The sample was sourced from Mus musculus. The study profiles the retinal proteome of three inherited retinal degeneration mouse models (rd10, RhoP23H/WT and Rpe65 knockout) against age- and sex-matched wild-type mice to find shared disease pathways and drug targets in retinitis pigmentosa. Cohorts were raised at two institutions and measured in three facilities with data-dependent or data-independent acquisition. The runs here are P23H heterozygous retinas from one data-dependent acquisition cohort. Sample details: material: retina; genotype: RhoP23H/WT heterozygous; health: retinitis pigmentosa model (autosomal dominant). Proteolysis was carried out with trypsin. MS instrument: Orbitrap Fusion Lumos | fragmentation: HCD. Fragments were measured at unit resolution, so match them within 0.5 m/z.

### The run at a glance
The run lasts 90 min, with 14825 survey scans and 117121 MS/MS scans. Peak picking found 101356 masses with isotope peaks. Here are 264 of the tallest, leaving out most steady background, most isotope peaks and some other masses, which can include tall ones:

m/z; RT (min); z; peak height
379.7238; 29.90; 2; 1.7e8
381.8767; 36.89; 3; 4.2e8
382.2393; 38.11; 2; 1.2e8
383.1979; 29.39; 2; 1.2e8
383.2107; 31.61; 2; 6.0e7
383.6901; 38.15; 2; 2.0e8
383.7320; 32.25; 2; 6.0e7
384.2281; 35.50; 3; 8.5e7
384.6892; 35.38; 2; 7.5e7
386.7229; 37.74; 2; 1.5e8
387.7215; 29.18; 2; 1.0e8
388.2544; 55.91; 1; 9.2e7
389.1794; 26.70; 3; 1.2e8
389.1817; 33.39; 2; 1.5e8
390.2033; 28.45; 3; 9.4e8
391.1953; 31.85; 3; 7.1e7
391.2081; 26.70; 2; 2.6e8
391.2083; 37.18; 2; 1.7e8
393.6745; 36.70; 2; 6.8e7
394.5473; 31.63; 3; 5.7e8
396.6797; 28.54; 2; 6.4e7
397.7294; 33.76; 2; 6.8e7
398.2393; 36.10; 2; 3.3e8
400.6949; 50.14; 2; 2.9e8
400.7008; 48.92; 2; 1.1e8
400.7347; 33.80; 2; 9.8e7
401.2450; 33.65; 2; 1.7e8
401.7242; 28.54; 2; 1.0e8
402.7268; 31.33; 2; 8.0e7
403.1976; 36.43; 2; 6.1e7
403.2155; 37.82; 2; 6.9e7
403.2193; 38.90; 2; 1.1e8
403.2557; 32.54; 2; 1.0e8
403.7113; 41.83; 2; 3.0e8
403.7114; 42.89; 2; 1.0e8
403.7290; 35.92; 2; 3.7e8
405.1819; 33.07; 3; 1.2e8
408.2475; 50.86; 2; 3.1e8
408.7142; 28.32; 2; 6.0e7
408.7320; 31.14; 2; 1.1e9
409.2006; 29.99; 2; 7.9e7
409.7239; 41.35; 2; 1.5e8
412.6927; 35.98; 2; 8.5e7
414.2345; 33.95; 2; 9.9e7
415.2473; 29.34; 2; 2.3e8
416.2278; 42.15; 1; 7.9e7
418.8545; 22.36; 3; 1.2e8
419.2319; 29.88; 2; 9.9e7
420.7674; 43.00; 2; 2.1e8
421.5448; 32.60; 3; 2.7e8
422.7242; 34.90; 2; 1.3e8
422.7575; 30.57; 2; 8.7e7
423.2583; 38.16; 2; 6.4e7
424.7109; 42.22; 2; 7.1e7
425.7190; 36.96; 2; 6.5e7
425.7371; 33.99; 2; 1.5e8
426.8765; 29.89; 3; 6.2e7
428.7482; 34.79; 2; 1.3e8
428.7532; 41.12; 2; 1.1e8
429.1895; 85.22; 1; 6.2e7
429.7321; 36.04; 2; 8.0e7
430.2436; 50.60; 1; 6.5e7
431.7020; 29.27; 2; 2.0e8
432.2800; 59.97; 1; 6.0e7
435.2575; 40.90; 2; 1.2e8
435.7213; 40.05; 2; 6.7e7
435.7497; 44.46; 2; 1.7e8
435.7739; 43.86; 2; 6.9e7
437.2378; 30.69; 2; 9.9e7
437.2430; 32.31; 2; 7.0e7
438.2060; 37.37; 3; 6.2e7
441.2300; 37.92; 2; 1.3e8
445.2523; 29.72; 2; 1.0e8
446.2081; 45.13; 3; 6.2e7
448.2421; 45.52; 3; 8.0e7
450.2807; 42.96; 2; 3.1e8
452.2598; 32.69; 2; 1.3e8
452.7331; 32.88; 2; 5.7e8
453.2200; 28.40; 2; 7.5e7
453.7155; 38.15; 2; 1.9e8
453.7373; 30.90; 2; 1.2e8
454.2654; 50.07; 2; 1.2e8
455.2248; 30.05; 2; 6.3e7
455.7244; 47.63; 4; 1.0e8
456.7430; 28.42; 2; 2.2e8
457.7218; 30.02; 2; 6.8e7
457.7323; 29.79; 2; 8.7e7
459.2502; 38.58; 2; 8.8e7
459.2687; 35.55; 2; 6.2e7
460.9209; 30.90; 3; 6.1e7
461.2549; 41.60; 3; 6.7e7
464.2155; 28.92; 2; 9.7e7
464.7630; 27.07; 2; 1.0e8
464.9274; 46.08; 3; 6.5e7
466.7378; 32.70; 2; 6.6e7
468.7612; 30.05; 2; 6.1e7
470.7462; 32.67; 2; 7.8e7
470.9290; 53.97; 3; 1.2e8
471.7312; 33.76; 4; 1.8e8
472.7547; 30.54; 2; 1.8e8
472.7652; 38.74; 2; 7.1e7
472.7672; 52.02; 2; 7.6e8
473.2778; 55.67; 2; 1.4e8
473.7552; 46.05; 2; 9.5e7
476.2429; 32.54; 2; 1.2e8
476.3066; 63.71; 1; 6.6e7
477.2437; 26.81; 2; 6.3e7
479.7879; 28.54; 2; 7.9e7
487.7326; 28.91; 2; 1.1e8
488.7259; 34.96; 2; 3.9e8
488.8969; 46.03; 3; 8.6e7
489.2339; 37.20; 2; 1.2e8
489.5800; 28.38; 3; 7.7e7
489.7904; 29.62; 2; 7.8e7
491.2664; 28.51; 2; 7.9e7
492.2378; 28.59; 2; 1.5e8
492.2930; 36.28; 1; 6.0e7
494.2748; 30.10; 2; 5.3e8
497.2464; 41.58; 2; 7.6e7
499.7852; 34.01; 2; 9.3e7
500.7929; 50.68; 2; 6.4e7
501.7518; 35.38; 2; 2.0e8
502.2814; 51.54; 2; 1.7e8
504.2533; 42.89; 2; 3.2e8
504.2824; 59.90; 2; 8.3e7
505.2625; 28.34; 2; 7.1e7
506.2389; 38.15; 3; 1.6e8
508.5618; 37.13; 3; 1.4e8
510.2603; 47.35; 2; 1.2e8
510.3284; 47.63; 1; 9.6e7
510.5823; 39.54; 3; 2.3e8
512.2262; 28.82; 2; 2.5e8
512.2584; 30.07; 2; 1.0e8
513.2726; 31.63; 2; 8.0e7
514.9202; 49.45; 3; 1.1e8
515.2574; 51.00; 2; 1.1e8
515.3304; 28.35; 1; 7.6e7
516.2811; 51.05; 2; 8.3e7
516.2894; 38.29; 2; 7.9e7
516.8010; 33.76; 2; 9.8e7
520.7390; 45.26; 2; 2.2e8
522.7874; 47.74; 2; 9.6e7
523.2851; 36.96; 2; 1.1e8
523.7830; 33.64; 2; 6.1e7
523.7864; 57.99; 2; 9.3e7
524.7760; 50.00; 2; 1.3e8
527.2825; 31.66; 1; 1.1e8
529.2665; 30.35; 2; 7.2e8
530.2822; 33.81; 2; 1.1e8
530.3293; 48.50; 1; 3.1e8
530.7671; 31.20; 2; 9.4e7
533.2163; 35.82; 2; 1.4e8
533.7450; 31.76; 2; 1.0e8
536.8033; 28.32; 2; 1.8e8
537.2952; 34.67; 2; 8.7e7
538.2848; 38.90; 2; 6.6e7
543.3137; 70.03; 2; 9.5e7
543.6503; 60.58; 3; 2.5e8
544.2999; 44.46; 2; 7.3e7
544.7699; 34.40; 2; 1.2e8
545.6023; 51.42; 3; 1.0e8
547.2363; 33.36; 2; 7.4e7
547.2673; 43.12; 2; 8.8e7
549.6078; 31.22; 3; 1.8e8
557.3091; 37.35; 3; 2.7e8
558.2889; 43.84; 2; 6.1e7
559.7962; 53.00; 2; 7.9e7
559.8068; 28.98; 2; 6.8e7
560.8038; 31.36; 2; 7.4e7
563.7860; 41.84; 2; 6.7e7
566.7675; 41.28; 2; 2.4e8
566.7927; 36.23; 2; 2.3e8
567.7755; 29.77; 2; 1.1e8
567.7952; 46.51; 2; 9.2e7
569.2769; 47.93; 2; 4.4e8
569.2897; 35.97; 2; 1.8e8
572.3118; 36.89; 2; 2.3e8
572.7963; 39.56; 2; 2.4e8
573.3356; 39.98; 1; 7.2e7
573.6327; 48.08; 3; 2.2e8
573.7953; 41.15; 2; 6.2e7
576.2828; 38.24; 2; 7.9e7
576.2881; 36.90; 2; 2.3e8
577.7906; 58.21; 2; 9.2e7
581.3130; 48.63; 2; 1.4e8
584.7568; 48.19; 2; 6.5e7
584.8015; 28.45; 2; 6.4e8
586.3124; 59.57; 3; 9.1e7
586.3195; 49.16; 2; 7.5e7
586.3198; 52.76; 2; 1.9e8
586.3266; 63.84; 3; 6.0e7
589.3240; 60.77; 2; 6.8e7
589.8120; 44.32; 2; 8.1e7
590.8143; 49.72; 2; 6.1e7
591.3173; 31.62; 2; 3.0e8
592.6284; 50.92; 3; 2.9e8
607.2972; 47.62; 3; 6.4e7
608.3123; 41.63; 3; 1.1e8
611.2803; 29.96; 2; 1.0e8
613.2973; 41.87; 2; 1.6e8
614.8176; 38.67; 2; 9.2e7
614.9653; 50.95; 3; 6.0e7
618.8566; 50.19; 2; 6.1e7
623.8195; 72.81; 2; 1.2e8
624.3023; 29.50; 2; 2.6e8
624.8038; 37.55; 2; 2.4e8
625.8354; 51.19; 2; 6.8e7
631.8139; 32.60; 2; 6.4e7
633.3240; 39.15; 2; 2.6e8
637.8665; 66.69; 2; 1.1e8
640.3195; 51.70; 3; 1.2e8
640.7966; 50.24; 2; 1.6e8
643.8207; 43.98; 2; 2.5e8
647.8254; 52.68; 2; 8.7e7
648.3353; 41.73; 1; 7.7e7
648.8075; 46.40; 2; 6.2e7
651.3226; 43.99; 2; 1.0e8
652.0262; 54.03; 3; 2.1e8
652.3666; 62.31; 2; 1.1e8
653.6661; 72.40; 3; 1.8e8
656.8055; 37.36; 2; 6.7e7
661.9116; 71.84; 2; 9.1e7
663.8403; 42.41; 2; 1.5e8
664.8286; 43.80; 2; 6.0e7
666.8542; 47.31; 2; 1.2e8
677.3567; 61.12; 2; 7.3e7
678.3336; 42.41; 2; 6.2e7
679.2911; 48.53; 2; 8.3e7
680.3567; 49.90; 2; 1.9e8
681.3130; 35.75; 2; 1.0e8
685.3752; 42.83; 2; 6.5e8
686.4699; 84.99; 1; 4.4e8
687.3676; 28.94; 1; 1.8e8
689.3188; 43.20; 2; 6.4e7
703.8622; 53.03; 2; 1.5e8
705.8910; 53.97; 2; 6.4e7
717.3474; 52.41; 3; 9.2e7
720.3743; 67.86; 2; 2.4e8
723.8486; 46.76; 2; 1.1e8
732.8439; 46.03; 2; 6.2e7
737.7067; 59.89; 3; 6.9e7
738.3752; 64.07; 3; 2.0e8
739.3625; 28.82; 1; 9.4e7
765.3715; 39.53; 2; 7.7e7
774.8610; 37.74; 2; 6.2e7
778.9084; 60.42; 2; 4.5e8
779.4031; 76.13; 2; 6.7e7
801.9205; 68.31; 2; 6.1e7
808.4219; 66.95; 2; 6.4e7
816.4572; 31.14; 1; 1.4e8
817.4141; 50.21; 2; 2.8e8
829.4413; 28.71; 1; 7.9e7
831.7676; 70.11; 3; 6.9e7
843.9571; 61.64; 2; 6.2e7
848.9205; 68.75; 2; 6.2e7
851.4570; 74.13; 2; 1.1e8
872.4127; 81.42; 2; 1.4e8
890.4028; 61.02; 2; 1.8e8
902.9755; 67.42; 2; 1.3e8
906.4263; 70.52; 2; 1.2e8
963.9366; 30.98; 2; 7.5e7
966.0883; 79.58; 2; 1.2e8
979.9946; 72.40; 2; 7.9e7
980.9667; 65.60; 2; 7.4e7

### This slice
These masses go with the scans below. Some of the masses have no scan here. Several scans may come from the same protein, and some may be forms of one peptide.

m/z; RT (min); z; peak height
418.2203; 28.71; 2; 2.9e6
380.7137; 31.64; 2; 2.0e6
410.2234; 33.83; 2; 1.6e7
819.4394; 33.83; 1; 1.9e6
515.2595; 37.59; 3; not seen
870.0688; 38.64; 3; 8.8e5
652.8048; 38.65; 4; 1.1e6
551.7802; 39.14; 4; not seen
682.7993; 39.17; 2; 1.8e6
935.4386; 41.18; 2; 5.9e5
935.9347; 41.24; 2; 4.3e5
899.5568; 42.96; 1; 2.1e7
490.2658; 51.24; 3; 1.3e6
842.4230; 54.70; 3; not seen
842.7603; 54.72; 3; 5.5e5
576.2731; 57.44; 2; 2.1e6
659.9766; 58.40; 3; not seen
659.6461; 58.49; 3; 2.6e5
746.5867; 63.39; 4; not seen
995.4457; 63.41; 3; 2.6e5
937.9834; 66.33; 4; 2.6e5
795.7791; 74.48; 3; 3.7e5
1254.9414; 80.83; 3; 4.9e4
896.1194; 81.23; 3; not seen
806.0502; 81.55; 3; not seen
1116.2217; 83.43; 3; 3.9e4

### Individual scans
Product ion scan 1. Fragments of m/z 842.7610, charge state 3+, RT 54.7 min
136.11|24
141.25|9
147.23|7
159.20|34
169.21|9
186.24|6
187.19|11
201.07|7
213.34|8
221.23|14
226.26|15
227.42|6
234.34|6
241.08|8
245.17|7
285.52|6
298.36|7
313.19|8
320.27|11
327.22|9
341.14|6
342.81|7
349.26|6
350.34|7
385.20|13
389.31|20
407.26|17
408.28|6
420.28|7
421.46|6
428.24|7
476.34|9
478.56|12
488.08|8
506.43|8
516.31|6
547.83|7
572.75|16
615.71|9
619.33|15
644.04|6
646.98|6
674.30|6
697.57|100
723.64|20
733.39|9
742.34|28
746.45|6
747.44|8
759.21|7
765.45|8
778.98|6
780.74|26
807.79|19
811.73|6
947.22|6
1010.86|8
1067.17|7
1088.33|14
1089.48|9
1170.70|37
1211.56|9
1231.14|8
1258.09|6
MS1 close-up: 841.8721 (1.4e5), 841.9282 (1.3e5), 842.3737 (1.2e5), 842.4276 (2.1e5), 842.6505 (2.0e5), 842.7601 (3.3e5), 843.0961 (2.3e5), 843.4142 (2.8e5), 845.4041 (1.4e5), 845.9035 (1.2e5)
Sequence: SVYGVTDETQSQSPVHIPSQPIR selected as M+1
Conf.: 0.85
Peaks accounted for: 385.20: y3, 697.57: y6, 349.26: y6^2+, 615.71: y11^2+, 723.64: y13^2+, 1010.86: y18^2+, 674.30: y18^3+, 187.19: b2, 350.34: b3, 407.26: b4, 506.43: b5, 169.21: b2-H2O, 389.31: b4-H2O, 159.20: a2, 780.74: y21^3+ or b15-H2O^2+, 136.11: Y immonium, 408.28: b4 isotope

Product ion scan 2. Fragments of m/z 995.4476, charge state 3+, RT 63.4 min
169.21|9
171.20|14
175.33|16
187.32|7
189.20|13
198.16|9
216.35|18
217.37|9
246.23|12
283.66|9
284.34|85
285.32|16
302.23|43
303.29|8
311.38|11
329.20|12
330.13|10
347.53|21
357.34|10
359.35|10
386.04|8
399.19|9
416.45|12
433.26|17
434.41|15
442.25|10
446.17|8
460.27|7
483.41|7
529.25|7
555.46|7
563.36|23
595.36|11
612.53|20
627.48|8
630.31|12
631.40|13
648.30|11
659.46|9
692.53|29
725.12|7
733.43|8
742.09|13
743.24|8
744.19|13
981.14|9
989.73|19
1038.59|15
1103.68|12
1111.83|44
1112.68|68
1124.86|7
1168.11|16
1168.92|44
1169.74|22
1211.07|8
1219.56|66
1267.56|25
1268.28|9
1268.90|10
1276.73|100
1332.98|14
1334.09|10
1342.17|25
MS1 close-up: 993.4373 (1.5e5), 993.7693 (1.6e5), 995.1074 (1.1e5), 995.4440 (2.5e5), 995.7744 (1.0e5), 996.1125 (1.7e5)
Sequence: STLMNTLFN(deam)TTFETEEASHHEEC(cam)VR
Conf.: 0.60
Next best: STLMNTLFNTTFETEEASHHEEC(cam)VR selected as M+1 (0.25)
Deamidation and a 13C precursor both add about 1 Da.
Peaks accounted for (first sequence): 175.33: y1, 563.36: y4, 692.53: y5, 627.48: y10^2+, 1112.68: y18^2+, 1168.92: y19^2+, 1219.56: y20^2+, 1276.73: y21^2+, 1342.17: y22^2+, 189.20: b2, 302.23: b3, 433.26: b4, 648.30: b6, 171.20: b2-H2O, 284.34: b3-H2O, 529.25: b5-H2O, 631.40: b6-NH3, 733.43: y12-H2O^2+ or a7, 989.73: p-H2O^3+

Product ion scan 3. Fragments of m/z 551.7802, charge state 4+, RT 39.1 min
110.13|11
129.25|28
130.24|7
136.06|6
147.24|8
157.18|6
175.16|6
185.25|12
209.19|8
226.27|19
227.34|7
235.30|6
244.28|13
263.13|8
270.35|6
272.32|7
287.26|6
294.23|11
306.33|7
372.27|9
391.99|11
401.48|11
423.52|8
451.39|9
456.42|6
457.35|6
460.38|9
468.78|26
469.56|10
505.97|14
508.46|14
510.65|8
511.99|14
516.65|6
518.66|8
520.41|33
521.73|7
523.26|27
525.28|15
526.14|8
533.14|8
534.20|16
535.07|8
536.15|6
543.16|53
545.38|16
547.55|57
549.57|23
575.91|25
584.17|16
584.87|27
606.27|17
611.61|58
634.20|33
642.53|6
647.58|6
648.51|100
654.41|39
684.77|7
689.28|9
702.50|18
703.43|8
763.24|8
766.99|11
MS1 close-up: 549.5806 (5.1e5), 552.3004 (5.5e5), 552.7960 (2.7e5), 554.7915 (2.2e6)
Sequence: DKQWLEHVQQEEQPRPR selected as M+1
Conf.: 0.85
Peaks accounted for: 175.16: y1, 272.32: y2, 525.28: y4, 263.13: y4^2+, 456.42: y7^2+, 520.41: y8^2+, 584.17: y9^2+, 634.20: y10^2+, 549.57: y13^3+, 611.61: y14^3+, 244.28: b2, 372.27: b3, 518.66: b8^2+, 157.18: y1-H2O, 654.41: y15^3+ or b5-NH3, 702.50: y11^2+ or b11-H2O^2+, 766.99: y12^2+ or b12-H2O^2+, 110.13: H immonium

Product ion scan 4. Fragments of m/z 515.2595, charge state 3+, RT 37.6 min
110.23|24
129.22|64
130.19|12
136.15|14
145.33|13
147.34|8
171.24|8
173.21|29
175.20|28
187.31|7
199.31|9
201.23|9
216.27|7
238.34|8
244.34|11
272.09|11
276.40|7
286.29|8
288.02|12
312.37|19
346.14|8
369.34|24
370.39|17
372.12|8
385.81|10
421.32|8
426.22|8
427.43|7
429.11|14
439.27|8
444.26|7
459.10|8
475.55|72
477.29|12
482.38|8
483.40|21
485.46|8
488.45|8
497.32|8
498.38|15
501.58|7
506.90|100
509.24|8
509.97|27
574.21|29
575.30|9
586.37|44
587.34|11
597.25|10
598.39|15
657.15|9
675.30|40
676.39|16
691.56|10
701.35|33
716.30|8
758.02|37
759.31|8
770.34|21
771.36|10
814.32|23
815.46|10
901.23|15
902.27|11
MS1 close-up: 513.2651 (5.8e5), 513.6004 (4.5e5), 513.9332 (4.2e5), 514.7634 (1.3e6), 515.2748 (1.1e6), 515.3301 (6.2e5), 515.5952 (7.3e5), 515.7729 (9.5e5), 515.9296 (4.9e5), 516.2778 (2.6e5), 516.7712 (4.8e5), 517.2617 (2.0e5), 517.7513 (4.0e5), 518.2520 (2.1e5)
Sequence: LGTHTMEVTVYHR
Conf.: 0.99
Peaks accounted for: 175.20: y1, 475.55: y3, 238.34: y3^2+, 574.21: y4, 675.30: y5, 716.30: y12^2+, 171.24: b2, 272.09: b3, 770.34: b7, 385.81: b7^2+, 426.22: b8-H2O^2+, 312.37: b6-H2O^2+ or y2, 110.23: H immonium, 136.15: Y immonium, 575.30: y4 isotope, 676.39: y5 isotope, 771.36: b7 isotope

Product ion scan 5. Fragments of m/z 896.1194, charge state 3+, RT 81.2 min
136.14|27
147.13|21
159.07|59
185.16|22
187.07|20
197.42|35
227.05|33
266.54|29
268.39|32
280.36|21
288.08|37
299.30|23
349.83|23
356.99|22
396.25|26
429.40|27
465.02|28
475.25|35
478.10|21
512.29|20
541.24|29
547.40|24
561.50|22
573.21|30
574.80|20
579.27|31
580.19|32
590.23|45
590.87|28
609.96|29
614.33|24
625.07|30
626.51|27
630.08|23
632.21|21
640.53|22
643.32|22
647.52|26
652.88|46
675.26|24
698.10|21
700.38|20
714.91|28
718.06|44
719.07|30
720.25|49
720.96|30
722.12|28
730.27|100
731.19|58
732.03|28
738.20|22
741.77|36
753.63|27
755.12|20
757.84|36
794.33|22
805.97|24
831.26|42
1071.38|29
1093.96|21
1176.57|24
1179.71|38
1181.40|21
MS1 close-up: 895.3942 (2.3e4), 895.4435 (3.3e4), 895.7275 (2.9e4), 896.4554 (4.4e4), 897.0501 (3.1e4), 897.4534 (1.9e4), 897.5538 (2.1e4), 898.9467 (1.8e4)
Sequence: unknown

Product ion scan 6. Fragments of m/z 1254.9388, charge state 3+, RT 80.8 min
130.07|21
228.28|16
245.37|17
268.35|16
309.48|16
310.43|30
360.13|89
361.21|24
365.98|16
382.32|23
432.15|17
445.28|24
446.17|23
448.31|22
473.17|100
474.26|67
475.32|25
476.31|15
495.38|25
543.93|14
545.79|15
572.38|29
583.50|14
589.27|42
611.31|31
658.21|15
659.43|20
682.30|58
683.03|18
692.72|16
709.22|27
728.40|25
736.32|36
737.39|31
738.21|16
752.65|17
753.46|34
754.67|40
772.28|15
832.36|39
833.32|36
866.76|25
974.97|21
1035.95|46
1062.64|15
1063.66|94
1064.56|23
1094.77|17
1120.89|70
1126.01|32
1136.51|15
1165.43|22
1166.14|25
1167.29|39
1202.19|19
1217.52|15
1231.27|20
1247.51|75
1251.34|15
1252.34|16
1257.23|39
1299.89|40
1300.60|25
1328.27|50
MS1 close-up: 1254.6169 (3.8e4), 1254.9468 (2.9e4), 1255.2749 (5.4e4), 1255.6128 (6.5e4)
Sequence: HLDSSAAAIIDAPM(ox)DIPGLN(deam)LSQQEYYPYVYYK
Conf.: 0.35
Next best: HLDSSAAAIIDAPM(ox)DIPGLNLSQQEYYPYVYYK selected as M+1 (0.20); HLDSSAAAIIDAPM(ox)DIPGLNLSQ(deam)QEYYPYVYYK (0.15); HLDSSAAAIIDAPM(ox)DIPGLNLSQQ(deam)EYYPYVYYK (0.15)
Peaks accounted for (first sequence): 310.43: y2, 473.17: y3, 572.38: y4, 832.36: y6, 1063.66: y17^2+, 1251.34: y20^2+, 1299.89: y21^2+, 611.31: b6, 682.30: b7, 753.46: b8, 1094.77: b11, 583.50: b12^2+, 130.07: y1-NH3, 1165.43: b12 or b23-H2O^2+

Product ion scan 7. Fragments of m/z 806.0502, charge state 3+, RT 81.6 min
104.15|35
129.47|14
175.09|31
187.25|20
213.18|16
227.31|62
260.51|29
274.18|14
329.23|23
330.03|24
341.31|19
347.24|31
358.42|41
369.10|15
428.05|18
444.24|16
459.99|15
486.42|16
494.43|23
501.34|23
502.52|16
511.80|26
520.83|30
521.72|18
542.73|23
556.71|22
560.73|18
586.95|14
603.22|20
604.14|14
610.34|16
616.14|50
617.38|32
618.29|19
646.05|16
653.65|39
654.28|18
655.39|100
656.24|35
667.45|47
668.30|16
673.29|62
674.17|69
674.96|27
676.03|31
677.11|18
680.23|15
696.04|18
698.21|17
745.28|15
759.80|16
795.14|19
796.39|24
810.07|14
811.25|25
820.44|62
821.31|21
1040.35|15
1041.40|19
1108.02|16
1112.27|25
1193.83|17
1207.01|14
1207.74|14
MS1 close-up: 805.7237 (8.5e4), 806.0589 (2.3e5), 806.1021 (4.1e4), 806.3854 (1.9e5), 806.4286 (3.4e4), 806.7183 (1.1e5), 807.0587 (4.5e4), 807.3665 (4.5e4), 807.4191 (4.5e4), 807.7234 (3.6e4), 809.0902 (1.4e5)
Sequence: LADELHMPSLPEMMFGDN(deam)VLR
Conf.: 0.25
Next best: VSC(cam)LGVTDDGMAVATGSWDSFLK (0.05)
More than one peptide fits the precursor and some of the fragments.
Peaks accounted for (first sequence): 175.09: y1, 674.17: y6, 655.39: y11^2+, 603.22: b11^2+, 667.45: b12^2+, 104.15: M immonium

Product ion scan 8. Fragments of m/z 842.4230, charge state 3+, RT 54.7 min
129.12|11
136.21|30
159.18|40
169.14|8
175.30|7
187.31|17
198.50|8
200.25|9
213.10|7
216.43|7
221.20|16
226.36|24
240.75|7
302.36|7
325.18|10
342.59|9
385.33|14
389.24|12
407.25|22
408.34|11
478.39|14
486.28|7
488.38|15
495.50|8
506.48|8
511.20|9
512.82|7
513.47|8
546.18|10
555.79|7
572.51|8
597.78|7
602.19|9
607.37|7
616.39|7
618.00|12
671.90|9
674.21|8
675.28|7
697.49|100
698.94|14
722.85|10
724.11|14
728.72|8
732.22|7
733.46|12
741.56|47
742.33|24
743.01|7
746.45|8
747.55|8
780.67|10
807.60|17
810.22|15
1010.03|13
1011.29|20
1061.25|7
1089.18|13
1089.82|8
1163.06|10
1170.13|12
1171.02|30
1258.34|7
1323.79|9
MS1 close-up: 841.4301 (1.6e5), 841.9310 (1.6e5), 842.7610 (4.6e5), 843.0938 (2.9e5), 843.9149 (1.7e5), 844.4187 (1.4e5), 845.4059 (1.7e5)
Sequence: SVYGVTDETQSQSPVHIPSQPIR
Conf.: 0.90
Peaks accounted for: 175.30: y1, 385.33: y3, 513.47: y4, 697.49: y6, 572.51: y10^2+, 602.19: y16^3+, 674.21: y18^3+, 1170.13: y21^2+, 187.31: b2, 407.25: b4, 607.37: b6, 495.50: y4-H2O, 169.14: b2-H2O, 389.24: b4-H2O, 488.38: b5-H2O, 159.18: a2, 136.21: Y immonium

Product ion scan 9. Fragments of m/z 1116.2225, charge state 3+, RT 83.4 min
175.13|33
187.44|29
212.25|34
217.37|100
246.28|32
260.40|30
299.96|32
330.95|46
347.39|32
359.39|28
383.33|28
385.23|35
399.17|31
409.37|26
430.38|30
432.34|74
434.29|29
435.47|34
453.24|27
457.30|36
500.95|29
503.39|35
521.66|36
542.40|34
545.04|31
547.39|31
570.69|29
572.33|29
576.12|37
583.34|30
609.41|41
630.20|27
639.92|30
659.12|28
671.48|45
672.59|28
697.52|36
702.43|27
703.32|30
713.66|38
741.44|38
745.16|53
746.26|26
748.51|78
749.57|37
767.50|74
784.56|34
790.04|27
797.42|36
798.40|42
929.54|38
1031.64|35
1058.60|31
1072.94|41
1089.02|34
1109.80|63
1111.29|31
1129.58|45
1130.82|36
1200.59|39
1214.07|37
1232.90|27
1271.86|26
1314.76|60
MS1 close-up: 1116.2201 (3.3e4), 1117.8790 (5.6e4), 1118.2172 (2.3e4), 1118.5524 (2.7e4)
Sequence: MIEEDTEEEEDKASVLGQLASLPGLDLSSLK
Conf.: 0.90
Peaks accounted for: 260.40: y2, 347.39: y3, 434.29: y4, 547.39: y5, 929.54: y9, 1129.58: y11, 1200.59: y12, 1314.76: y25^2+, 1109.80: b20^2+

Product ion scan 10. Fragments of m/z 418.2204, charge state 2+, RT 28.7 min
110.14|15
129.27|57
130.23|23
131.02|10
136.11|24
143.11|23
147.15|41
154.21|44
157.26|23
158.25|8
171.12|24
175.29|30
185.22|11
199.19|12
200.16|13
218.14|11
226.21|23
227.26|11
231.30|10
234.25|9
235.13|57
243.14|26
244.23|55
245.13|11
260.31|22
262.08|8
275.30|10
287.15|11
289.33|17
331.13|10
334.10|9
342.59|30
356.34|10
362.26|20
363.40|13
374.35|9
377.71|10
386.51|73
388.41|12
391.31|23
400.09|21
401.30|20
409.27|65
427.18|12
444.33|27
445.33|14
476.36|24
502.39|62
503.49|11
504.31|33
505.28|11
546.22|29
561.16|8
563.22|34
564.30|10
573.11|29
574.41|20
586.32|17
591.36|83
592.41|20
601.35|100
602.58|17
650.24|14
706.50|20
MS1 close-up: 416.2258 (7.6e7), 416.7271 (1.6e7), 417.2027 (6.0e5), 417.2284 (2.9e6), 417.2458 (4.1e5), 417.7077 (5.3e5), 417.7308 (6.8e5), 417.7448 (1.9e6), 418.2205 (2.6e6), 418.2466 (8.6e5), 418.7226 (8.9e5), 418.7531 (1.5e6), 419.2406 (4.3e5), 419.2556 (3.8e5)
Sequence: SM(ox)VGGQLK
Conf.: 0.99
Peaks accounted for: 147.15: y1, 260.31: y2, 388.41: y3, 502.39: y5, 601.35: y6, 235.13: b2, 334.10: b3, 391.31: b4, 129.27: y1-H2O, 409.27: p-H2O^2+, 503.49: y5 isotope

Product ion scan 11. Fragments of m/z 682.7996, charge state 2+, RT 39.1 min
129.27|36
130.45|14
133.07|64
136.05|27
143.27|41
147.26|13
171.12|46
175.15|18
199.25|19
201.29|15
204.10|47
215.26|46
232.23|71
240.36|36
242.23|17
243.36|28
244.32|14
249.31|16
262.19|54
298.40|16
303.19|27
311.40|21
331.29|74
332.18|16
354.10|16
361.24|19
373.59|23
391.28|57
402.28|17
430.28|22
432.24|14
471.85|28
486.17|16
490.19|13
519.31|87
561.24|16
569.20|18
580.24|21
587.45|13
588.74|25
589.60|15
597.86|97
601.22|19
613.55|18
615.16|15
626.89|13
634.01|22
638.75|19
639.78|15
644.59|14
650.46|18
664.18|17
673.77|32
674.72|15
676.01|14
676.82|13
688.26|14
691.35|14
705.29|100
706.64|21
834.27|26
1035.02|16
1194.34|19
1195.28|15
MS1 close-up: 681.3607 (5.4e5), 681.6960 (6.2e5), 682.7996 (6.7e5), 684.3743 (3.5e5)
Sequence: VAC(cam)AEEWQESR
Conf.: 0.99
Peaks accounted for: 175.15: y1, 262.19: y2, 391.28: y3, 519.31: y4, 705.29: y5, 834.27: y6, 597.86: y9^2+, 171.12: b2, 331.29: b3, 402.28: b4, 143.27: a2, 303.19: a3, 673.77: p-H2O^2+

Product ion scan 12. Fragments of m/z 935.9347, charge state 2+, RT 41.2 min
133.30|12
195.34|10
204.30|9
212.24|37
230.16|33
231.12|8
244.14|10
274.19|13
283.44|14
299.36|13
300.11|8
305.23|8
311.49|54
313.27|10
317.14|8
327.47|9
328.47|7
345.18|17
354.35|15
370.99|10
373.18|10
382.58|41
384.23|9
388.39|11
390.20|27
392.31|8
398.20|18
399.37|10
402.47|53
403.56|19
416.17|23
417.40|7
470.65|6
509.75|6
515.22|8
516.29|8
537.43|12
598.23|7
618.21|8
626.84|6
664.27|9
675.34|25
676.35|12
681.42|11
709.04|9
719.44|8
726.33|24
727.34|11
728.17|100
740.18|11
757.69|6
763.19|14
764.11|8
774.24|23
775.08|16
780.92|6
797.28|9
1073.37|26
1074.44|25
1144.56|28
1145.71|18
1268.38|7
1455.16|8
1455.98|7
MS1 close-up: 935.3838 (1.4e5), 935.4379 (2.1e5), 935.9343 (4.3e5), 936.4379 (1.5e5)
Sequence: TDGAAPNVAPSDVGGGGGTNR selected as M+1
Conf.: 0.80
Next best: TDGAAPN(deam)VAPSDVGGGGGTNR (0.05)
Deamidation and a 13C precursor both add about 1 Da.
Peaks accounted for (first sequence): 390.20: y3, 618.21: y7, 675.34: y8, 774.24: y9, 1073.37: y12, 537.43: y12^2+, 1144.56: y13, 728.17: y16^2+, 274.19: b3, 345.18: b4, 416.17: b5, 726.33: b8, 797.28: b9, 373.18: y3-NH3, 398.20: b5-H2O, 317.14: a4, 676.35: y8 isotope, 727.34: b8 isotope, 1145.71: y13 isotope

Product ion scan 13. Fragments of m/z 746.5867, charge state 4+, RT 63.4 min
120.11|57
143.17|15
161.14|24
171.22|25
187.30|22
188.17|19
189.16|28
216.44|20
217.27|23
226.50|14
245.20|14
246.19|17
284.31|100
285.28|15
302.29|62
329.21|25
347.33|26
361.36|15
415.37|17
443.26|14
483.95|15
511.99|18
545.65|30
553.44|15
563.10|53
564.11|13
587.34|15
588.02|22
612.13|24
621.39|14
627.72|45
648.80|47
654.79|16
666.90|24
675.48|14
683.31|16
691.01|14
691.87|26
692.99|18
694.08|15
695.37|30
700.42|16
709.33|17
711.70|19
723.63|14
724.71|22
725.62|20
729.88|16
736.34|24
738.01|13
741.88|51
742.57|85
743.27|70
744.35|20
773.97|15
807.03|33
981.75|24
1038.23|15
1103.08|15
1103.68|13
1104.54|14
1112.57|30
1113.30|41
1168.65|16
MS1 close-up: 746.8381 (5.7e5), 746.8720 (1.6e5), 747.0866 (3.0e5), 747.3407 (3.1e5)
Sequence: STLMNTLFNTTFETEEASHHEEC(cam)VR
Conf.: 0.99
Peaks accounted for: 563.10: y4, 483.95: y7^2+, 627.72: y10^2+, 691.87: y11^2+, 807.03: y13^2+, 587.34: y14^3+, 981.75: y16^2+, 654.79: y16^3+, 1168.65: y19^2+, 189.16: b2, 302.29: b3, 743.27: b7-H2O, 161.14: a2, 120.11: F immonium, 564.11: y4 isotope

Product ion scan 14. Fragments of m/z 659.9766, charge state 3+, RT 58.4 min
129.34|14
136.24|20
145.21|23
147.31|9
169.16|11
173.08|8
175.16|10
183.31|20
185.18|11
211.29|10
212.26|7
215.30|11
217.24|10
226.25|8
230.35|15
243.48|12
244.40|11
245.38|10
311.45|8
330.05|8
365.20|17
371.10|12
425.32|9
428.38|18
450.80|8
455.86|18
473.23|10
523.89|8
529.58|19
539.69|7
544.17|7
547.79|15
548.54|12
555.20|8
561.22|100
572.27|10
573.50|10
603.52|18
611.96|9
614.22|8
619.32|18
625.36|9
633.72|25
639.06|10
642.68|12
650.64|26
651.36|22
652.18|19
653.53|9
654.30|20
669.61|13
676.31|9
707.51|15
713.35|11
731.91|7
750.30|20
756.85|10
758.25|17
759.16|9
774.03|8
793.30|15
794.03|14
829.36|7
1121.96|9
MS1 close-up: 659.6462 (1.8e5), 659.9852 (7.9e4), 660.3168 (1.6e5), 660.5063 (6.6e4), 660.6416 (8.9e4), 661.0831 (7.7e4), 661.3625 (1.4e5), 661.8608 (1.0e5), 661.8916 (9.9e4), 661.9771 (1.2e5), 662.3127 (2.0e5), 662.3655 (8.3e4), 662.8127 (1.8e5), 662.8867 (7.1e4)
Sequence: EKANEDAVPLC(cam)MAEFPR selected as M+1
Conf.: 0.85
Peaks accounted for: 175.16: y1, 619.32: y5, 750.30: y6, 455.86: y7^2+, 561.22: y9^2+, 572.27: b5, 758.25: b7, 614.22: b11^2+, 555.20: b5-NH3, 544.17: a5, 759.16: b7 isotope

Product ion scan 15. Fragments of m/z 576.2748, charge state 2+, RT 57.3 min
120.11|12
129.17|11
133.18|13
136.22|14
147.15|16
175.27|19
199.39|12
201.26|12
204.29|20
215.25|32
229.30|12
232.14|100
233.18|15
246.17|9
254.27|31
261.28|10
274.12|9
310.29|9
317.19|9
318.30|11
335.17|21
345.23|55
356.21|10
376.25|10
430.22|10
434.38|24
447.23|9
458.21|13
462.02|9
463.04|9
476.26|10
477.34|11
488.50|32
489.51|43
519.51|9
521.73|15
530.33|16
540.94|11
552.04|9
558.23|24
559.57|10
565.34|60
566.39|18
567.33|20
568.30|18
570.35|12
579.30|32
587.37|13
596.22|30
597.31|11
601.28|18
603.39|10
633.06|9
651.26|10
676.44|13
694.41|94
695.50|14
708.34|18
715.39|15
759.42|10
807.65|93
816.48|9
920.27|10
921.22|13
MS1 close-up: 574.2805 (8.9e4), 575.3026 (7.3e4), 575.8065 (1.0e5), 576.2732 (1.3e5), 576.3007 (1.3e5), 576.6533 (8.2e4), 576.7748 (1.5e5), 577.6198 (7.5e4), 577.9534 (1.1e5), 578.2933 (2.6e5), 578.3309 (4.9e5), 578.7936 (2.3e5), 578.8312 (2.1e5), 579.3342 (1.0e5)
Sequence: AC(cam)ILEMVC(cam)R
Conf.: 0.99
Peaks accounted for: 175.27: y1, 335.17: y2, 434.38: y3, 565.34: y4, 694.41: y5, 807.65: y6, 540.94: y8^2+, 232.14: b2, 345.23: b3, 587.37: b5, 317.19: y2-H2O or a3, 567.33: p-H2O^2+, 566.39: y4 isotope, 695.50: y5 isotope

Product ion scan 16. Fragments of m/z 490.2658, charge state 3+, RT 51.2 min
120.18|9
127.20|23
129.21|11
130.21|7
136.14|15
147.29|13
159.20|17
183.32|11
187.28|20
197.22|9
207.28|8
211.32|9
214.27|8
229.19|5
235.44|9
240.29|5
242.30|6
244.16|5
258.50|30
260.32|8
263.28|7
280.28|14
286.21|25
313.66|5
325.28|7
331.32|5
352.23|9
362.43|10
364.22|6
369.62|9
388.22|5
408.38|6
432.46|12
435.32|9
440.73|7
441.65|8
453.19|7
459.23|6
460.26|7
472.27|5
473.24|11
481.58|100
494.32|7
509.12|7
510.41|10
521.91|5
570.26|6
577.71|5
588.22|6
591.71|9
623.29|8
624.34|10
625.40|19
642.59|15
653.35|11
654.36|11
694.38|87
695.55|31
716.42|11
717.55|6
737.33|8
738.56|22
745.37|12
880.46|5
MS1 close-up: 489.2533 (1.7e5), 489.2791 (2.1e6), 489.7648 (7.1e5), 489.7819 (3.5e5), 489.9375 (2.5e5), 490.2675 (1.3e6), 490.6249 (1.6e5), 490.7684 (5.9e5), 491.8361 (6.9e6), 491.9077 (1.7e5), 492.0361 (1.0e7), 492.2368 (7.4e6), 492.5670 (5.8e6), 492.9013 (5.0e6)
Sequence: THLPGFVEQ(deam)AGALK
Conf.: 0.70
Next best: THLPGFVEQAGALK selected as M+1 (0.20)
Deamidation and a 13C precursor both add about 1 Da.
Peaks accounted for (first sequence): 147.29: y1, 260.32: y2, 331.32: y3, 388.22: y4, 459.23: y5, 588.22: y6, 352.23: b3, 653.35: b6, 432.46: b8-H2O^2+, 120.18: F immonium

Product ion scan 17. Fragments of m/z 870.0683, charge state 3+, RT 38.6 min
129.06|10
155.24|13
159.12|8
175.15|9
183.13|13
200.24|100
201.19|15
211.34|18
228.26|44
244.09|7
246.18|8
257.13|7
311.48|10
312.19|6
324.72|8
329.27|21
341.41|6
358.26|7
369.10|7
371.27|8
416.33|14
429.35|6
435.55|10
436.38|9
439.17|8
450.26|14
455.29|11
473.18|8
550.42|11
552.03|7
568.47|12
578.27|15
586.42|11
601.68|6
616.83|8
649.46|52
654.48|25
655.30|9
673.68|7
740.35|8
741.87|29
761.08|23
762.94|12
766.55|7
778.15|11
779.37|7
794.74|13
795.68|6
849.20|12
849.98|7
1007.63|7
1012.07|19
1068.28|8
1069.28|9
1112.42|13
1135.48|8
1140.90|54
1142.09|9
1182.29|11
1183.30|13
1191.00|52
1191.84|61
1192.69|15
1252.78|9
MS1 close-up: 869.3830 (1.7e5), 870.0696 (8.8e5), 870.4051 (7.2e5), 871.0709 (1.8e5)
Sequence: NLTGSLGGGEDKGDGDKSAAEAQGMSR
Conf.: 0.99
Peaks accounted for: 175.15: y1, 450.26: y4, 578.27: y5, 649.46: y6, 1135.48: y11, 654.48: y13^2+, 1012.07: y21^2+, 741.87: y23^3+, 1140.90: y24^2+, 761.08: y24^3+, 1191.00: y25^2+, 794.74: y25^3+, 228.26: b2, 329.27: b3, 473.18: b5, 586.42: b6, 244.09: y2-H2O, 1182.29: y25-H2O^2+, 312.19: b3-NH3, 369.10: b4-NH3, 455.29: b5-H2O, 200.24: a2, 358.26: a4, 568.47: b6-H2O or y11^2+

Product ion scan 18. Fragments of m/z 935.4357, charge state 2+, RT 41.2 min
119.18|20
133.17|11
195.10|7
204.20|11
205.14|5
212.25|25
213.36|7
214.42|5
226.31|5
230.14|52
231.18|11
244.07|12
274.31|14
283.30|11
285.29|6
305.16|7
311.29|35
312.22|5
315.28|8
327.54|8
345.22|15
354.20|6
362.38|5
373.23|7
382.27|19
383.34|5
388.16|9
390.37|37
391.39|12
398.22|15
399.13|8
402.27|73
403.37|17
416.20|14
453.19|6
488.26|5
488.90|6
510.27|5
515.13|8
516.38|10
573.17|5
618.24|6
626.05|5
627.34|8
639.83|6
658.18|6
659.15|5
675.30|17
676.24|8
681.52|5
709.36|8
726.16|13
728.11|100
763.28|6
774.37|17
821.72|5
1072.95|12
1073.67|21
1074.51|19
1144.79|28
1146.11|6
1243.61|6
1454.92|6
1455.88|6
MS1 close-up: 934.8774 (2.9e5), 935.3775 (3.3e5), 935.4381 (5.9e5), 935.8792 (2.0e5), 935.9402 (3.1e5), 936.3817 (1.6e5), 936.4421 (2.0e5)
Sequence: TDGAAPNVAPSDVGGGGGTNR
Conf.: 0.99
Peaks accounted for: 390.37: y3, 618.24: y7, 675.30: y8, 774.37: y9, 488.90: y11^2+, 1073.67: y12, 1144.79: y13, 1243.61: y14, 1454.92: y16, 728.11: y16^2+, 274.31: b3, 345.22: b4, 416.20: b5, 627.34: b7, 726.16: b8, 373.23: y3-NH3, 398.22: b5-H2O, 709.36: b8-NH3, 388.16: a5, 391.39: y3 isotope, 676.24: y8 isotope, 1455.88: y16 isotope

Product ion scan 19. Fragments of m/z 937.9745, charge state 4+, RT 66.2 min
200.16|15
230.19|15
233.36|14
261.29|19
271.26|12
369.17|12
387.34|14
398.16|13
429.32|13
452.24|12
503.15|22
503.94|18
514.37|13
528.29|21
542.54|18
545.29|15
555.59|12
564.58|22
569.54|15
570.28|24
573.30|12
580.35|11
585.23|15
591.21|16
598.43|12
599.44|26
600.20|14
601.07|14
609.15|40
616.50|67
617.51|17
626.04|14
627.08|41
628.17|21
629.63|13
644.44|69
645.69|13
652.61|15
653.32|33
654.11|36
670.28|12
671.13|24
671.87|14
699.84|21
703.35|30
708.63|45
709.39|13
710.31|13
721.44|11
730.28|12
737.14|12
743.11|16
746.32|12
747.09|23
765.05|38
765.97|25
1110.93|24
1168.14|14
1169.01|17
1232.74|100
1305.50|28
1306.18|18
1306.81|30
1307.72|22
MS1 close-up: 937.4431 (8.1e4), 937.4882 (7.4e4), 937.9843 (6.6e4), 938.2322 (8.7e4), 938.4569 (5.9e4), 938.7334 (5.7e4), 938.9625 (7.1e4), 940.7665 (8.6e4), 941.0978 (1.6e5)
Sequence: unknown

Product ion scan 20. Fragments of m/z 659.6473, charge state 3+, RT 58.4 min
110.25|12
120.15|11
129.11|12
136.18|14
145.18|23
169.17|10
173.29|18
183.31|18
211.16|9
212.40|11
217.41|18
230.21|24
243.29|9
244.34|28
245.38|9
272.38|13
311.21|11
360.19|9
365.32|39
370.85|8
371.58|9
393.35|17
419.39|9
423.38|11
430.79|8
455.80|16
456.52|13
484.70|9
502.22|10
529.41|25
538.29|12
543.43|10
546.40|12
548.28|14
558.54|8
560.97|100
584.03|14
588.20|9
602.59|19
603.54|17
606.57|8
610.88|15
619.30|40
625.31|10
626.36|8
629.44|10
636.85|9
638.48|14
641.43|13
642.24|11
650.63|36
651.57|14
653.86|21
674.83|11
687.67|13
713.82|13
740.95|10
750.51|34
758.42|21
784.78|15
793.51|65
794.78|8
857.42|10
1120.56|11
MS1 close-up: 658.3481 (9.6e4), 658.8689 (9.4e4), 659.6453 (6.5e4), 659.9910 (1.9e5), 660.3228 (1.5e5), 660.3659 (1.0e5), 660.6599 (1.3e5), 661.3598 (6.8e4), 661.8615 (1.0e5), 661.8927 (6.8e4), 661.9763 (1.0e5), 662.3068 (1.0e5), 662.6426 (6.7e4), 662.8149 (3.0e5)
Sequence: EKANEDAVPLC(cam)MAEFPR
Conf.: 0.99
Peaks accounted for: 272.38: y2, 419.39: y3, 548.28: y4, 619.30: y5, 750.51: y6, 455.80: y7^2+, 1120.56: y9, 560.97: y9^2+, 758.42: b7, 857.42: b8, 311.21: b3-H2O, 230.21: a2, 653.86: p-H2O^3+, 120.15: F immonium

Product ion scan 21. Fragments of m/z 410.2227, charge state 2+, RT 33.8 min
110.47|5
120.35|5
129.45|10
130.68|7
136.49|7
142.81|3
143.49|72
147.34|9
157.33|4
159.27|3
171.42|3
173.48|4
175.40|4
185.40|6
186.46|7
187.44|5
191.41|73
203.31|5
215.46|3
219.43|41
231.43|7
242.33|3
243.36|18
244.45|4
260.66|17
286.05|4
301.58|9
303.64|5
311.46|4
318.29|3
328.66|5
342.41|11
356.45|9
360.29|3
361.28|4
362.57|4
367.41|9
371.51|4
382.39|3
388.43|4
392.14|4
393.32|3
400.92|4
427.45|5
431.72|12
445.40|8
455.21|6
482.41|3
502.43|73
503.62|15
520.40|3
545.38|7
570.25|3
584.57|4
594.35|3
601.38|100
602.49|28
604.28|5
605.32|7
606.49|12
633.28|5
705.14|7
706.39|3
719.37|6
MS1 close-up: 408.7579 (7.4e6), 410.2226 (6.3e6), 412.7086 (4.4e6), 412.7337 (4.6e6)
Compared with scan 10, the neutral mass is about 16.00 Da lighter. Recurring here: scan 10's y1, y3, y5 and y6. Shifted by that mass: scan 10's b2 to 219.43, b3 to 318.29.
Sequence: SMVGGQLK
Conf.: 0.98
Peaks accounted for: 147.34: y1, 388.43: y3, 445.40: y4, 502.43: y5, 601.38: y6, 301.58: y6^2+, 219.43: b2, 318.29: b3, 242.33: y2-H2O, 243.36: y2-NH3, 191.41: a2, 503.62: y5 isotope, 602.49: y6 isotope

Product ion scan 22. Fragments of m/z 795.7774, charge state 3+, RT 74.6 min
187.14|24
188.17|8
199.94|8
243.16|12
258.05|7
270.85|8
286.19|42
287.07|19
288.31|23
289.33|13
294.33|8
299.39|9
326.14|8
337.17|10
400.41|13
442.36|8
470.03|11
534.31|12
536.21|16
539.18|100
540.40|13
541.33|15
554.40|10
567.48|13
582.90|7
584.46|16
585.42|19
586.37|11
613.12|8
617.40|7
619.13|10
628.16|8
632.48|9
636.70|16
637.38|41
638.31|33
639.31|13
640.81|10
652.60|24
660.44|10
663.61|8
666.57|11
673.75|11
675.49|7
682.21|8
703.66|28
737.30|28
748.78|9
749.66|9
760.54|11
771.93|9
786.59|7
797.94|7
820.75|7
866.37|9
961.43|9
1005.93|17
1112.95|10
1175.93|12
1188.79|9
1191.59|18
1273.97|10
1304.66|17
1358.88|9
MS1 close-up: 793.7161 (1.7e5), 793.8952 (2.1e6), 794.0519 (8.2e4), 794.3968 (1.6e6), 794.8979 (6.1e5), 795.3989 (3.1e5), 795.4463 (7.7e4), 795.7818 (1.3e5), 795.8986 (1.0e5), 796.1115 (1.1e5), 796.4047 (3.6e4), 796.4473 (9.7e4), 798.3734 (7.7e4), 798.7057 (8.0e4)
Sequence: DKEGPSSIVQAPPVLEVVPPLGR selected as M+1
Conf.: 0.70
Peaks accounted for: 442.36: y4, 539.18: y5, 737.30: y7, 866.37: y8, 637.38: y12^2+, 187.14: b3^2+, 703.66: b14^2+, 961.43: y9-H2O

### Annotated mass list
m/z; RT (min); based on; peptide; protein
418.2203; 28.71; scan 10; SM(ox)VGGQLK; Cplx3
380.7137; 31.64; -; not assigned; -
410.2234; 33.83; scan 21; SMVGGQLK; Cplx3
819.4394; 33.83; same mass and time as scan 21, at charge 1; SMVGGQLK; Cplx3
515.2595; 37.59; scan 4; LGTHTMEVTVYHR; Pmel
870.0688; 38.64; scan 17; NLTGSLGGGEDKGDGDKSAAEAQGMSR; Cplx3
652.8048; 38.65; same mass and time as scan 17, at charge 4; NLTGSLGGGEDKGDGDKSAAEAQGMSR; Cplx3
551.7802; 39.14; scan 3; DKQWLEHVQQEEQPRPR selected as M+1; Itsn1
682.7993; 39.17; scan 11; VAC(cam)AEEWQESR; Tiprl
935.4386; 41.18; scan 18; TDGAAPNVAPSDVGGGGGTNR; Cntn1
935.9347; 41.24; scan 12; TDGAAPNVAPSDVGGGGGTNR selected as M+1 (uncertain); Cntn1
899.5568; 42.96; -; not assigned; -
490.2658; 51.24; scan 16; THLPGFVEQ(deam)AGALK (uncertain); Prdx5
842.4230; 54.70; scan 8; SVYGVTDETQSQSPVHIPSQPIR; Rgs6
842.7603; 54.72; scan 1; SVYGVTDETQSQSPVHIPSQPIR selected as M+1; Rgs6
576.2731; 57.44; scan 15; AC(cam)ILEMVC(cam)R; Opn1sw
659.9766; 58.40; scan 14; EKANEDAVPLC(cam)MAEFPR selected as M+1; Fto
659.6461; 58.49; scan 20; EKANEDAVPLC(cam)MAEFPR; Fto
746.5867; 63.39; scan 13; STLMNTLFNTTFETEEASHHEEC(cam)VR; Septin8
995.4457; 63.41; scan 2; STLMNTLFN(deam)TTFETEEASHHEEC(cam)VR (uncertain); Septin8, if the peptide is right
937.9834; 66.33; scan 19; not assigned; -
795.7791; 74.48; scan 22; DKEGPSSIVQAPPVLEVVPPLGR selected as M+1 (uncertain); Cdc42ep4, if the peptide is right
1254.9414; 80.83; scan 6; HLDSSAAAIIDAPM(ox)DIPGLN(deam)LSQQEYYPYVYYK (modification uncertain); Atp6v1c1
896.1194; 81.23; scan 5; not assigned; -
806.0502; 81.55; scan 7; LADELHMPSLPEMMFGDN(deam)VLR (only a guess); Tiprl, if the peptide is right
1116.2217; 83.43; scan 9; MIEEDTEEEEDKASVLGQLASLPGLDLSSLK; Cplx3

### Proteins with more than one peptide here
- Scans 9, 10, 17 and 21: 3 peptides of Complexin-3 (Cplx3, Q8R1B5). These scans cover residues 7-41 and 108-138 of its 158 residues.